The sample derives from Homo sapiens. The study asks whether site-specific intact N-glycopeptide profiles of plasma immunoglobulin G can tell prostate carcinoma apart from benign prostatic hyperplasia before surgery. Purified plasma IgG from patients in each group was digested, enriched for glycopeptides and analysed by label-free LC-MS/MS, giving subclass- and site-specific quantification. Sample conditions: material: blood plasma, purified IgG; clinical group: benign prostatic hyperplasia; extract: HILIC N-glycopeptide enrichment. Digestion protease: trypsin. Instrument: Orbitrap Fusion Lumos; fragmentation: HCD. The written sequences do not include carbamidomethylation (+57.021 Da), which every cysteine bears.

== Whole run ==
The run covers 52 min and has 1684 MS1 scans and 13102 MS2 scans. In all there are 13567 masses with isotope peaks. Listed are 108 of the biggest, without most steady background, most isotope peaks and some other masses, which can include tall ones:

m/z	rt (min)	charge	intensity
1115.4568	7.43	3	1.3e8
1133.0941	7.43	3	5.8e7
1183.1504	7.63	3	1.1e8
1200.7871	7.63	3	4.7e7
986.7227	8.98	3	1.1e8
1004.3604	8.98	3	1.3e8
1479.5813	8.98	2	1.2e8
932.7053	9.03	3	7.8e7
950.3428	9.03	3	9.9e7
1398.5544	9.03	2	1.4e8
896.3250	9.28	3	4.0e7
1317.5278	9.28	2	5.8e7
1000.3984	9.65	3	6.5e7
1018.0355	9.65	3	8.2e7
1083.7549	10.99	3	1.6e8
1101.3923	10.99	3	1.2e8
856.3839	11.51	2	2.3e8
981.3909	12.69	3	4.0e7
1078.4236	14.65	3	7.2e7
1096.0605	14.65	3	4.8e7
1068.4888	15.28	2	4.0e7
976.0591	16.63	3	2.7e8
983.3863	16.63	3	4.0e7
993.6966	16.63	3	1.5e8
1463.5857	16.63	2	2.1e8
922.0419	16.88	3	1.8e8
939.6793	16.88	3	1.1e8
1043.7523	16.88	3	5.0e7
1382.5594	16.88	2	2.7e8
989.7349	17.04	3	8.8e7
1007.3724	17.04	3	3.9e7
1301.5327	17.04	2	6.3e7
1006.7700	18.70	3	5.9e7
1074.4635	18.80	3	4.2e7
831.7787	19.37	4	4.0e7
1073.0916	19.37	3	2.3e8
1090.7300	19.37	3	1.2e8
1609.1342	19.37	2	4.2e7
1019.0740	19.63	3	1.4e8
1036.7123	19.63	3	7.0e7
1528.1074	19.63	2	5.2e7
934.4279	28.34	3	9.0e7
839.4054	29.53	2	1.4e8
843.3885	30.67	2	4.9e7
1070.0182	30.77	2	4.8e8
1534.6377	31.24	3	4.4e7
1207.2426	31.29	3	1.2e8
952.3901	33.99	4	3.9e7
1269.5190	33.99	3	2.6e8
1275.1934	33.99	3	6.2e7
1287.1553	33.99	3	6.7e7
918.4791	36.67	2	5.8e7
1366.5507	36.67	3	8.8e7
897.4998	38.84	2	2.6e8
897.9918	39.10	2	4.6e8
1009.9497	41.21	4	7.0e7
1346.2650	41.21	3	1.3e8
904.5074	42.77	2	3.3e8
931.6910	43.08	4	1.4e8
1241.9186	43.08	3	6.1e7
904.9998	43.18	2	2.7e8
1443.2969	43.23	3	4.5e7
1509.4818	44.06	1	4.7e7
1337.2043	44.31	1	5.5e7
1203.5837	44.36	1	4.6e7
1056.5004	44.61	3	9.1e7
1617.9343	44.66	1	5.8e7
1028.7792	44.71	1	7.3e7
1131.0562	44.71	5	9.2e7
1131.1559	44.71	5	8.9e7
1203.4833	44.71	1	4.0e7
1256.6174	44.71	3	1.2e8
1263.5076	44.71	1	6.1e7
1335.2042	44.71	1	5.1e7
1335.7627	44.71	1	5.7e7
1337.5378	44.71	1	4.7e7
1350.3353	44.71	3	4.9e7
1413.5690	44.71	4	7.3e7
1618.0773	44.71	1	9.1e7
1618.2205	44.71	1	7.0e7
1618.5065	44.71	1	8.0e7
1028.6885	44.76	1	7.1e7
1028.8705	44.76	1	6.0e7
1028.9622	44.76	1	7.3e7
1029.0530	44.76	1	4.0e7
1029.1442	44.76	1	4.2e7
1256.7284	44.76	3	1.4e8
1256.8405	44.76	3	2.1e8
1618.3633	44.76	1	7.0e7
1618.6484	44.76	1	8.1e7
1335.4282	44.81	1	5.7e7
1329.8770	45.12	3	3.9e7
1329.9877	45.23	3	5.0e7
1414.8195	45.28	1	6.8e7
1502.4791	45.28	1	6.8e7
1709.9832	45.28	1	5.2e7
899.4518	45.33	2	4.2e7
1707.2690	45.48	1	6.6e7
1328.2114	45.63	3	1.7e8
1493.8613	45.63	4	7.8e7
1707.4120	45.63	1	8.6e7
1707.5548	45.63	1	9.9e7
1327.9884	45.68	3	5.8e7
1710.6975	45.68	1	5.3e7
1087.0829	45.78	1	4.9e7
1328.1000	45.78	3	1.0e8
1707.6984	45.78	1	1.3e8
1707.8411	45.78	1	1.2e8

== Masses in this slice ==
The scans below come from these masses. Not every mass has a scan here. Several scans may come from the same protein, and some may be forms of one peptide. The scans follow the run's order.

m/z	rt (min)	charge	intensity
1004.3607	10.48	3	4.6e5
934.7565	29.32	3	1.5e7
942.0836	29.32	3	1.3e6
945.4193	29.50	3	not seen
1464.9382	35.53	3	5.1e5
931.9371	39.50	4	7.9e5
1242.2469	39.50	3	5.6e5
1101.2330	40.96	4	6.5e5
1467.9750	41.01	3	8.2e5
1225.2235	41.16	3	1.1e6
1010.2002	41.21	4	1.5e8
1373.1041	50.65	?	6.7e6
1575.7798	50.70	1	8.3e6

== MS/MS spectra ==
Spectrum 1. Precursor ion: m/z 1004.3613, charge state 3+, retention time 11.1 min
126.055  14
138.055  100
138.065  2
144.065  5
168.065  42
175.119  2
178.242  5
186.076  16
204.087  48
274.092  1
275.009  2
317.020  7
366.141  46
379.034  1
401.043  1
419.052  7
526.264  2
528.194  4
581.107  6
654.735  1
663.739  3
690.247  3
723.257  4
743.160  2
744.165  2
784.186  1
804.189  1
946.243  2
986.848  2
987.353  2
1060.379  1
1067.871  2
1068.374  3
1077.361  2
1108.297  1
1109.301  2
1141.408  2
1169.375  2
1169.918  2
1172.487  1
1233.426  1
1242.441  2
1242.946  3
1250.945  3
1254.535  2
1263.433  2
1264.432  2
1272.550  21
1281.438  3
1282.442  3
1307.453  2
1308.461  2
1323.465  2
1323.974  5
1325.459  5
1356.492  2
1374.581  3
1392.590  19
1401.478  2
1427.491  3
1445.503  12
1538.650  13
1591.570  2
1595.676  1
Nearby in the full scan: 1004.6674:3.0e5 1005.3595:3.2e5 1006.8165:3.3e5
Best hit: no reliable match

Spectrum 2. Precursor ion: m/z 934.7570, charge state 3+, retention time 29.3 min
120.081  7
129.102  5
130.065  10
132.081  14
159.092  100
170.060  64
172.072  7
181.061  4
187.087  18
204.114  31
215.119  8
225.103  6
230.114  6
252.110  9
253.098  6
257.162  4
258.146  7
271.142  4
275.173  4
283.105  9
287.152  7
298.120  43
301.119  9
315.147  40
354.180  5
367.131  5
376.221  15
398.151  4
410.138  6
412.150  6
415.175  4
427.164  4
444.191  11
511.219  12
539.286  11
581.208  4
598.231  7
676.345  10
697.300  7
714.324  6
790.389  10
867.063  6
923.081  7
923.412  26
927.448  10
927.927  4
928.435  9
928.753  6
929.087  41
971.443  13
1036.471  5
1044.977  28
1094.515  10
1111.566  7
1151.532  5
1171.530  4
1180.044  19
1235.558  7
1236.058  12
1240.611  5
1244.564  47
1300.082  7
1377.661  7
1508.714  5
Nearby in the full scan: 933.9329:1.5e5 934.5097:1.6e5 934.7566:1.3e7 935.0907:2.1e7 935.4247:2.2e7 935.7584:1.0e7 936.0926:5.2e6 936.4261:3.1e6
Best hit: WQEGNVFSCSVMHEALHNHYTQK
Reliability: 99%
Source protein: Immunoglobulin heavy constant gamma 4 (IGHG4, P01861)
Labelled peaks: Imm-W at 159.092 | y21^2+ at 1244.564 | b2-NH3 at 298.120 | precursor-NH3^3+ at 929.087 | b2 at 315.147 | y17^2+ at 1044.977 | y20^2+ at 1180.044 | y3 at 376.221 | y16^2+ at 971.443 | y21-NH3^2+ at 1236.058 | b3 at 444.191 | y4 at 539.286 | y7 at 927.448 | y5 at 676.345 | y6 at 790.389 | y18^2+ at 1094.515 | int(HN) at 252.110 | y15^2+ M+1 at 928.435 | y21-H2O^2+ at 1235.558 | b5-NH3 at 598.231 | int(GN) at 172.072 | a2 at 287.152 | y11 at 1377.661 | Imm-F at 120.081 | y22-NH3^2+ at 1300.082 | b6-NH3 at 697.300 | y2-NH3 at 258.146 | y9 at 1111.566 | b6 at 714.324 | precursor-H2O^3+ at 928.753 | int(TQ) at 230.114 | y10 at 1240.611 | y19^2+ at 1151.532 | y17-NH3^2+ at 1036.471 | y1-H2O at 129.102 | y12 at 1508.714 | y2-H2O at 257.162 | y15^2+ at 927.927 | int(MHE) at 398.151 | int(GNV) at 271.142 | y2 at 275.173 | y20-NH3^2+ at 1171.530 | b3-NH3 at 427.164 | int(NHY) at 415.175

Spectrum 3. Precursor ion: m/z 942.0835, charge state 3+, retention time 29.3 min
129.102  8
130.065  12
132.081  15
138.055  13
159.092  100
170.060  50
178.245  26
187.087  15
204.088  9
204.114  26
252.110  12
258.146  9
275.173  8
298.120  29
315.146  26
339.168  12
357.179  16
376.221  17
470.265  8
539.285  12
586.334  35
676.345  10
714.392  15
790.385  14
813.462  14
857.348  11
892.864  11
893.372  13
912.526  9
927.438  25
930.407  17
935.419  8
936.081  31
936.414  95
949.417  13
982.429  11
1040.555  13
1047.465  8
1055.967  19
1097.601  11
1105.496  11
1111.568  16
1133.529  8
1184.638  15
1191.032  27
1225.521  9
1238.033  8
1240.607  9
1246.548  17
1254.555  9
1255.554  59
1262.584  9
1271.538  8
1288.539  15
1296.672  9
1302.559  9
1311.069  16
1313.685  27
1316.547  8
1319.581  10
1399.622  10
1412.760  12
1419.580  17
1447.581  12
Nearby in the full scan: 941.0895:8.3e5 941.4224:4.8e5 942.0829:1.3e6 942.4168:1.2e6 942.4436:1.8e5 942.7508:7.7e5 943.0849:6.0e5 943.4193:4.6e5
Best hit: no peptide assigned

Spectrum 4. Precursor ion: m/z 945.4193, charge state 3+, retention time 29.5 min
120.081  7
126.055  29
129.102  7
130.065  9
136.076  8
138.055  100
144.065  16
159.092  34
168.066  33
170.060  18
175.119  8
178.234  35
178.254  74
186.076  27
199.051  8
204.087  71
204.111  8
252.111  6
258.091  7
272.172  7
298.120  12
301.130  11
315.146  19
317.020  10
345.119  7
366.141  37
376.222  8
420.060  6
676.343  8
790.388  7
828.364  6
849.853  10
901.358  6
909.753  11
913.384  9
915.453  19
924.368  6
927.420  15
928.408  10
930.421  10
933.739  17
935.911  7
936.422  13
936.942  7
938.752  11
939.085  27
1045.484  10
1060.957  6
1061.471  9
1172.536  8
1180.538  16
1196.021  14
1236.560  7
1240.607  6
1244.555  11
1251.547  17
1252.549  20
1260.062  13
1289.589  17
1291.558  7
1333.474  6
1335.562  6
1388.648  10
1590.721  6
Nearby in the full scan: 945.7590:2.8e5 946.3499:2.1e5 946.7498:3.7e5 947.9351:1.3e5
Best hit: WQEGNVFSCSVM(+15.99)H(+15.99)EALHNHYTQK
Reliability: 35%
Source protein: Immunoglobulin heavy constant gamma 4 (IGHG4, P01861), if the peptide is right
Labelled peaks: Imm-W at 159.092 | b2 at 315.146 | y21-H2O^2+ at 1251.547 | y20^2+ at 1196.021 | b2-NH3 at 298.120 | b8-H2O at 930.421 | Imm-Y at 136.076 | y5 at 676.343 | y3 at 376.222 | Imm-F at 120.081 | y1-H2O at 129.102 | y6 at 790.388 | b22-H2O^2+ at 1335.562 | y17^2+ at 1060.957 | y10 at 1240.607

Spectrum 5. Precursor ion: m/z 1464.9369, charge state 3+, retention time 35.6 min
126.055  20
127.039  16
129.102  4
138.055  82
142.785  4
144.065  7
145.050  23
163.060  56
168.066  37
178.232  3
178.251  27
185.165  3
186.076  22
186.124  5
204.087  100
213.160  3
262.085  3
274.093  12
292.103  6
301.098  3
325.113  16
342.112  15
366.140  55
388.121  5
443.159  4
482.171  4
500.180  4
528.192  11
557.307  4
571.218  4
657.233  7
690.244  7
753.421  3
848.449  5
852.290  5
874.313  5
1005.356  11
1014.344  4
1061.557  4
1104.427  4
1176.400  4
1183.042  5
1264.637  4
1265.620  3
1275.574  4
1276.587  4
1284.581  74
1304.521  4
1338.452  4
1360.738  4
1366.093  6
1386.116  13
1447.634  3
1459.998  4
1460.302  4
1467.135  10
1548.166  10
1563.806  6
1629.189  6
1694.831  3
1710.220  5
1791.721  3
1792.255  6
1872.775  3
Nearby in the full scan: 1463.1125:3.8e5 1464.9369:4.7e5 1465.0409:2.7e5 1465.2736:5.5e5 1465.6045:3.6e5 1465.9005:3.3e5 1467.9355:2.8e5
Best hit: STGKPTLYNVSLVMSDTAGTCY with an N-glycan of about 2027 Da, composition not settled, taking the precursor as the M+1 isotope peak
Reliability: 90%
Source protein: Immunoglobulin mu heavy chain (P0DOX6)
Labelled peaks: ox HexNAc at 204.087 | ox HexNAc fragment at 138.055 | Y1^2+ at 1284.581 | ox HexHexNAc at 366.140 | ox HexNAc-2H2O at 168.066 | ox HexNAc-H2O at 186.076 | y2 at 342.112 | Y2^2+ at 1386.116 | ox Hex2HexNAc at 528.192 | y9 at 1005.356 | Y3^2+ at 1467.135 | Y4^2+ at 1548.166 | ox HexNAc fragment at 144.065 | Y5^2+ at 1629.189 | b8 at 848.449 | y8 at 874.313 | Y0^2+ at 1183.042 | int(GK) at 186.124 | y10 at 1104.427 | b10 at 1061.557 | y3 at 443.159 | y4-H2O at 482.171 | y4 at 500.180 | y5 at 571.218 | b13 at 1360.738 | int(TC) at 262.085 | int(LV) at 213.160 | int(LV-CO) at 185.165

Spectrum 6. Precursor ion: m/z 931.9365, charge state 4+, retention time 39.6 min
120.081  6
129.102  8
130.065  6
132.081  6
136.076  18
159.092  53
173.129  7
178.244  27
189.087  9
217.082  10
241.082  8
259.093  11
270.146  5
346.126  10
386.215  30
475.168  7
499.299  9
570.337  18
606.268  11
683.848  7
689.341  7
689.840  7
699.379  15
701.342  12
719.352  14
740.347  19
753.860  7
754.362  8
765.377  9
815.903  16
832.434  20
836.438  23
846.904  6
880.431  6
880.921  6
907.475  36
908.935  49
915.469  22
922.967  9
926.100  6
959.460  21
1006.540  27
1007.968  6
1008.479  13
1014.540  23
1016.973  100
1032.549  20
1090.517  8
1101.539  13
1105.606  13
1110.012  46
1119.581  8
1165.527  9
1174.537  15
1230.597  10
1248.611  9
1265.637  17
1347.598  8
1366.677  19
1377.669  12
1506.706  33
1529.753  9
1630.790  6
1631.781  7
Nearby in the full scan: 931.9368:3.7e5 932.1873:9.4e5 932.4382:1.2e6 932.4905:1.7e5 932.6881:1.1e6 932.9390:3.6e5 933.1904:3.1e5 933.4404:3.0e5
Best hit: YFAHSILTVSEEEWN(+0.98)TGQ(+0.98)TYTCVVAHEALPNR
Reliability: 99%
Source protein: Immunoglobulin mu heavy chain (P0DOX6)
Labelled peaks: y18^2+ at 1016.973 | Imm-W at 159.092 | y16^2+ at 908.935 | y19^2+ at 1110.012 | y8 at 907.475 | b13 at 1506.706 | y3 at 386.215 | y9 at 1006.540 | y7 at 836.438 | b9-H2O at 1014.540 | b8-H2O at 915.469 | y17^2+ at 959.460 | b9 at 1032.549 | b7 at 832.434 | y19^3+ at 740.347 | y12 at 1366.677 | Imm-Y at 136.076 | y5 at 570.337 | y11 at 1265.637 | y14^2+ at 815.903 | y6 at 699.379 | y20^2+ at 1174.537 | b6 at 719.352 | y10 at 1105.606 | b6-H2O at 701.342 | b12 at 1377.669 | b5 at 606.268 | int(EE) at 259.093 | int(SE) at 217.082 | int(SEE) at 346.126 | y4 at 499.299 | y13^2+ at 765.377 | y13 at 1529.753 | y20-H2O^2+ at 1165.527 | int(SE-CO) at 189.087 | b13^2+ M+1 at 754.362 | int(EE-H2O) at 241.082 | b10 at 1119.581 | b13^2+ at 753.860 | b12^2+ M+1 at 689.840 | y12^2+ at 683.848 | b12^2+ at 689.341 | y14 M+1 at 1631.781 | int(SEEE) at 475.168 | b14^2+ at 846.904 | Imm-F at 120.081 | y15^2+ at 880.431 | y18-H2O^2+ at 1007.968 | y14 at 1630.790

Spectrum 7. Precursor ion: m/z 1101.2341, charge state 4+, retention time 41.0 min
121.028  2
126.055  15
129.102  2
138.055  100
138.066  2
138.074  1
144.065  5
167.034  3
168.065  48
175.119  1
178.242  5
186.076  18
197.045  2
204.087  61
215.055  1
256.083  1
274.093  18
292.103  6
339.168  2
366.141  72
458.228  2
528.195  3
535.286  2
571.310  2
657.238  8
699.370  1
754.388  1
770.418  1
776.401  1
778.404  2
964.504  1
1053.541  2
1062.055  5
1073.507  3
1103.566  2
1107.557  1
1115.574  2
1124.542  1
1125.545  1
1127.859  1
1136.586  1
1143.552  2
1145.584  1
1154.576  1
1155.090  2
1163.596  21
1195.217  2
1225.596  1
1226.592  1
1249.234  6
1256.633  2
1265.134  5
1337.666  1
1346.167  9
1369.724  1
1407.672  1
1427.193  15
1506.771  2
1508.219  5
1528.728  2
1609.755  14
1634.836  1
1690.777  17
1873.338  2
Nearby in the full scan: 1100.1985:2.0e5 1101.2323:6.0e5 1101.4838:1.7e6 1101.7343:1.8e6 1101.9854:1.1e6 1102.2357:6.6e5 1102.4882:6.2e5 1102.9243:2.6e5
Best hit: VDKDLQSLEDILHQVEN(+2278.81)K
Reliability: 90%
Source protein: Fibrinogen gamma chain (FGG, P02679)
Labelled peaks: ox HexNAc fragment at 138.055 | ox HexHexNAc at 366.141 | ox HexNAc at 204.087 | ox HexNAc-2H2O at 168.065 | Y1^2+ at 1163.596 | ox HexNAc-H2O at 186.076 | ox NeuAc-H2O at 274.093 | Y4^2+ at 1427.193 | Y3^2+ at 1346.167 | ox HexHexNAcNeuAc at 657.238 | ox NeuAc at 292.103 | Y0^2+ at 1062.055 | Y5^2+ at 1508.219 | Y2^2+ at 1265.134 | ox HexNAc fragment at 144.065 | ox Hex2HexNAc at 528.195 | b10 at 1143.552 | b11 at 1256.633 | y1-H2O at 129.102 | b4 at 458.228 | b13 at 1506.771 | b5 at 571.310 | b12 at 1369.724 | b10-H2O at 1125.545 | y6 at 754.388 | b14 at 1634.836 | b6 at 699.370

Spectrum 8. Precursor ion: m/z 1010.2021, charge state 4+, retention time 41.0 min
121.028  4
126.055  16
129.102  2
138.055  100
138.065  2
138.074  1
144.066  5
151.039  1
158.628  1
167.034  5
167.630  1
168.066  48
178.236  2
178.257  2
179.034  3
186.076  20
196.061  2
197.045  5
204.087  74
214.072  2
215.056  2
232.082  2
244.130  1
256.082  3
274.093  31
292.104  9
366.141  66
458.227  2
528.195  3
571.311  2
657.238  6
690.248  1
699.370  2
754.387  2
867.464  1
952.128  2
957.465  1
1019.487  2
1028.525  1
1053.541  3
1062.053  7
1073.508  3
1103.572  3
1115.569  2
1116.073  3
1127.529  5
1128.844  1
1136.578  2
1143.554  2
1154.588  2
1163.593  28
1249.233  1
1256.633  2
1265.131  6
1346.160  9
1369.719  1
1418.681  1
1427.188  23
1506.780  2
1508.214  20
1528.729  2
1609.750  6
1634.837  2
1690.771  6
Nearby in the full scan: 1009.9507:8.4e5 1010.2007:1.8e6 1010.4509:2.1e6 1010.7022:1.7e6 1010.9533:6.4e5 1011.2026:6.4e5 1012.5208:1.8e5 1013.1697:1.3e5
Best hit: VDKDLQSLEDILHQVEN(+1913.68)K via the M+1 peak
Reliability: 90%
Source protein: Fibrinogen gamma chain (FGG, P02679)
Labelled peaks: ox HexNAc fragment at 138.055 | ox HexNAc at 204.087 | ox HexHexNAc at 366.141 | ox HexNAc-2H2O at 168.066 | ox NeuAc-H2O at 274.093 | Y1^2+ at 1163.593 | Y4^2+ at 1427.188 | Y5^2+ at 1508.214 | ox HexNAc-H2O at 186.076 | ox NeuAc at 292.104 | Y3^2+ at 1346.160 | Y0^2+ at 1062.053 | Y2^2+ at 1265.131 | ox HexHexNAcNeuAc at 657.238 | ox HexNAc fragment at 144.066 | ox Hex2HexNAc at 528.195 | b10 at 1143.554 | y1-H2O at 129.102 | b4 at 458.227 | b11 at 1256.633 | b13 at 1506.780 | y6 at 754.387 | b6 at 699.370 | b5 at 571.311 | b14 at 1634.837 | b12 at 1369.719 | y7 at 867.464 | b9 at 1028.525 | y2-NH3 at 244.130

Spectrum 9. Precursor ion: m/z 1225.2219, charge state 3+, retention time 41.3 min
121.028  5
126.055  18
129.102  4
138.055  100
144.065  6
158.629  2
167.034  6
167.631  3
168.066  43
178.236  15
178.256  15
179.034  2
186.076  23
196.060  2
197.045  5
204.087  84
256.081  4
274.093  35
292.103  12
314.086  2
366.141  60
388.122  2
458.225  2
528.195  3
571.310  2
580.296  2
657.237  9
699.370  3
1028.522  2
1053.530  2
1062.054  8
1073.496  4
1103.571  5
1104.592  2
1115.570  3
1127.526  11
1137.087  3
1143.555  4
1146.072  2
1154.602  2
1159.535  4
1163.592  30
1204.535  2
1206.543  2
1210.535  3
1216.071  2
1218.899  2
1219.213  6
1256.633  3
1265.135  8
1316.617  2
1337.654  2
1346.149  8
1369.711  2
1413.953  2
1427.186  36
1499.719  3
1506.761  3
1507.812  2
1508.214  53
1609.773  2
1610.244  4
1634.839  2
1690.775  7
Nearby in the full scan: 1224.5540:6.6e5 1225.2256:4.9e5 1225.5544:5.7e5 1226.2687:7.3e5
Best hit: VDKDLQSLEDILHQVEN(+1548.54)K via the M+2 peak
Reliability: 90%
Source protein: Fibrinogen gamma chain (FGG, P02679)
Labelled peaks: ox HexNAc fragment at 138.055 | ox HexNAc at 204.087 | ox HexHexNAc at 366.141 | Y5^2+ at 1508.214 | ox HexNAc-2H2O at 168.066 | Y4^2+ at 1427.186 | ox NeuAc-H2O at 274.093 | Y1^2+ at 1163.592 | ox HexNAc-H2O at 186.076 | ox NeuAc at 292.103 | ox HexHexNAcNeuAc at 657.237 | Y0^2+ at 1062.054 | Y3^2+ at 1346.149 | Y2^2+ at 1265.135 | ox HexNAc fragment at 144.065 | y1-H2O at 129.102 | b10 at 1143.555 | ox Hex2HexNAc at 528.195 | b13 at 1506.761 | b6 at 699.370 | b11 at 1256.633 | b14 at 1634.839 | b9 at 1028.522 | b12 at 1369.711 | b4 at 458.225 | b5 at 571.310

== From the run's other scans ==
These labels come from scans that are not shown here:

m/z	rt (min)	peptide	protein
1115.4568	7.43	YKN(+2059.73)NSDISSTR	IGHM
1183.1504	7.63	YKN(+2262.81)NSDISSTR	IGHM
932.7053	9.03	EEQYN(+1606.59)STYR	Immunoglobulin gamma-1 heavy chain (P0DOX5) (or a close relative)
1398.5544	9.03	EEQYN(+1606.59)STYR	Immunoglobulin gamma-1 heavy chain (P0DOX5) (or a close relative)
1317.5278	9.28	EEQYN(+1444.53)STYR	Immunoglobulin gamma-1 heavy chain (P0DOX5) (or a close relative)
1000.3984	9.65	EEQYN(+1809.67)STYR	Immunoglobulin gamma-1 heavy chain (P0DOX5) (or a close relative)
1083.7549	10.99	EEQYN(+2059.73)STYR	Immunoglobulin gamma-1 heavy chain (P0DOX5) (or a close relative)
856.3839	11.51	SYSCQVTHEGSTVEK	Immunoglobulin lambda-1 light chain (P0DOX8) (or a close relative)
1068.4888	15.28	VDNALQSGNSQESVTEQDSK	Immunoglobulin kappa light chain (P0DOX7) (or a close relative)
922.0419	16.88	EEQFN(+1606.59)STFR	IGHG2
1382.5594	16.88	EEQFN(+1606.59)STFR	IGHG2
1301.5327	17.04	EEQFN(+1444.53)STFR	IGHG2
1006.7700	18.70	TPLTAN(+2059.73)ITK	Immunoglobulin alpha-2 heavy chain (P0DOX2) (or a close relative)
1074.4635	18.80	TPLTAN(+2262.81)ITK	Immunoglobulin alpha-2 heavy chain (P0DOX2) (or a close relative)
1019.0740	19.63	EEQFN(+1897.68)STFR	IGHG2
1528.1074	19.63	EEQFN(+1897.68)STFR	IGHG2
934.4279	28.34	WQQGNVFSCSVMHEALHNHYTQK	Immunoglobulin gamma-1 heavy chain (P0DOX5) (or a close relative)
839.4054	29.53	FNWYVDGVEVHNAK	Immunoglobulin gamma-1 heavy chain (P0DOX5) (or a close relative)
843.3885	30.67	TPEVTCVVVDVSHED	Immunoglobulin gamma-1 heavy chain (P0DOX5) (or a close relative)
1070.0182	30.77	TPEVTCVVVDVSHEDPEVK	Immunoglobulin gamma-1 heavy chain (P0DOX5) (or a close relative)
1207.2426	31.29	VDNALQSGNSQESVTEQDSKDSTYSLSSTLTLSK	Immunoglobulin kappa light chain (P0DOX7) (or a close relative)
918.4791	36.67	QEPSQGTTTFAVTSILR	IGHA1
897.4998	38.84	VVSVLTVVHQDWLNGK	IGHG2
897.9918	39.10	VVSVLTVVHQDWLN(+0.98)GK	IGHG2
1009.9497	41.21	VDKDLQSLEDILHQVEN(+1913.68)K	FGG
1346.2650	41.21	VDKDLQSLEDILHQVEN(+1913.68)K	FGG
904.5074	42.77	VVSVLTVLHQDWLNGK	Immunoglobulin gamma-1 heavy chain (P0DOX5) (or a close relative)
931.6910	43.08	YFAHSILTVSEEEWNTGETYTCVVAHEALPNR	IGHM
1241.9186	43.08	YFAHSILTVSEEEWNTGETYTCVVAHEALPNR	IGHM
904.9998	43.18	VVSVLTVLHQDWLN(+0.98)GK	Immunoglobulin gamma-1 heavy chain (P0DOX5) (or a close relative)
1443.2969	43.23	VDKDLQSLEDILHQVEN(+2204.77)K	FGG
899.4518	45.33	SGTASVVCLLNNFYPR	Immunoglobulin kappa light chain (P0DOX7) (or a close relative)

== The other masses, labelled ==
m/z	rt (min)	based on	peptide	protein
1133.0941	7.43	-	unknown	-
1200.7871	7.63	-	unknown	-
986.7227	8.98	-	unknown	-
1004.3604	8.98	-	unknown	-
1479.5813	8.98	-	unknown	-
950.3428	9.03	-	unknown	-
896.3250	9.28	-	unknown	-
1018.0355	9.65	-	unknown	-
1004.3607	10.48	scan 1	unknown	-
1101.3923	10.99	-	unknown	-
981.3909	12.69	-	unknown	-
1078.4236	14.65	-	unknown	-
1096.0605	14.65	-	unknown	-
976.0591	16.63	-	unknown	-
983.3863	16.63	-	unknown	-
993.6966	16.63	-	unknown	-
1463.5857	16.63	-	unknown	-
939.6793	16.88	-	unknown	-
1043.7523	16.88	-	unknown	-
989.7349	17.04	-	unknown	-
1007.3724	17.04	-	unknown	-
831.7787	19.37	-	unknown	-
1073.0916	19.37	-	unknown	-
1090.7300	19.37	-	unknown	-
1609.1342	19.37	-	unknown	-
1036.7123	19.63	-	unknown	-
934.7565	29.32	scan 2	WQEGNVFSCSVMHEALHNHYTQK	IGHG4
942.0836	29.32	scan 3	unknown	-
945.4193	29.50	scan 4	WQEGNVFSCSVM(+15.99)H(+15.99)EALHNHYTQK (only a guess)	IGHG4, if the peptide is right
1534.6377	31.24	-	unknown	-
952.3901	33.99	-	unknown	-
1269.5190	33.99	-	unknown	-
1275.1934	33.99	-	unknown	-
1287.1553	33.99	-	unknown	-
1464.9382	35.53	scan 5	STGKPTLYNVSLVMSDTAGTCY with an N-glycan of about 2027 Da, composition not settled, taking the precursor as the M+1 isotope peak	Immunoglobulin mu heavy chain (P0DOX6)
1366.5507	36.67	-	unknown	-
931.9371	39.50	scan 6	YFAHSILTVSEEEWN(+0.98)TGQ(+0.98)TYTCVVAHEALPNR	Immunoglobulin mu heavy chain (P0DOX6)
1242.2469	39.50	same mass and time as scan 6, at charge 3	YFAHSILTVSEEEWN(+0.98)TGQ(+0.98)TYTCVVAHEALPNR	Immunoglobulin mu heavy chain (P0DOX6)
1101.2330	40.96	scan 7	VDKDLQSLEDILHQVEN(+2278.81)K	FGG
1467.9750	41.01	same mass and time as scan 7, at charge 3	VDKDLQSLEDILHQVEN(+2278.81)K	FGG
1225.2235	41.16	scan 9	VDKDLQSLEDILHQVEN(+1548.54)K via the M+2 peak	FGG
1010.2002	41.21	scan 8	VDKDLQSLEDILHQVEN(+1913.68)K via the M+1 peak	FGG
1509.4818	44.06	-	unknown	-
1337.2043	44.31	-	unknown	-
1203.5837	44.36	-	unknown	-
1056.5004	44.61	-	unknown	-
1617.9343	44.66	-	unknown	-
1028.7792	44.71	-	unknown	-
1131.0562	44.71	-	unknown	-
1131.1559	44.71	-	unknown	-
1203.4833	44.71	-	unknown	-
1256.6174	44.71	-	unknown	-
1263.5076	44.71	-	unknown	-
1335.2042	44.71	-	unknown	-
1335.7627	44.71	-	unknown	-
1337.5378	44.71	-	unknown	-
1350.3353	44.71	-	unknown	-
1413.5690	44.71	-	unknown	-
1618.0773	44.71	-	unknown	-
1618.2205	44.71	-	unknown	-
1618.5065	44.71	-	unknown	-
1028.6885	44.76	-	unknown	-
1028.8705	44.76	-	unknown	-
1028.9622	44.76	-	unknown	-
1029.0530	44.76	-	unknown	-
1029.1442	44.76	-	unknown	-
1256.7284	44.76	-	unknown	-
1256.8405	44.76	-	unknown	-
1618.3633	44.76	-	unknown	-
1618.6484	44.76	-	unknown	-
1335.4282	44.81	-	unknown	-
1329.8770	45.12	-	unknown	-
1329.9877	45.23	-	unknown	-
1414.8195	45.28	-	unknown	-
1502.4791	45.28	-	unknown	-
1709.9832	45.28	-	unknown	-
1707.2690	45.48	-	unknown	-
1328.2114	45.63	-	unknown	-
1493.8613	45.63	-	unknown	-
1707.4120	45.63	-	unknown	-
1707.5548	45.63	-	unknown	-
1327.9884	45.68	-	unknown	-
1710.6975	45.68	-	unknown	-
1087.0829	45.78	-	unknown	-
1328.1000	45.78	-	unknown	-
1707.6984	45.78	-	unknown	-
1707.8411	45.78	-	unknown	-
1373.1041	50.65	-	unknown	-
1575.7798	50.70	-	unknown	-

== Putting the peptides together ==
- Scans 5 and 6: 2 peptides of Immunoglobulin mu heavy chain (P0DOX6). These scans cover residues 515-546 and 555-576 of its 576 residues.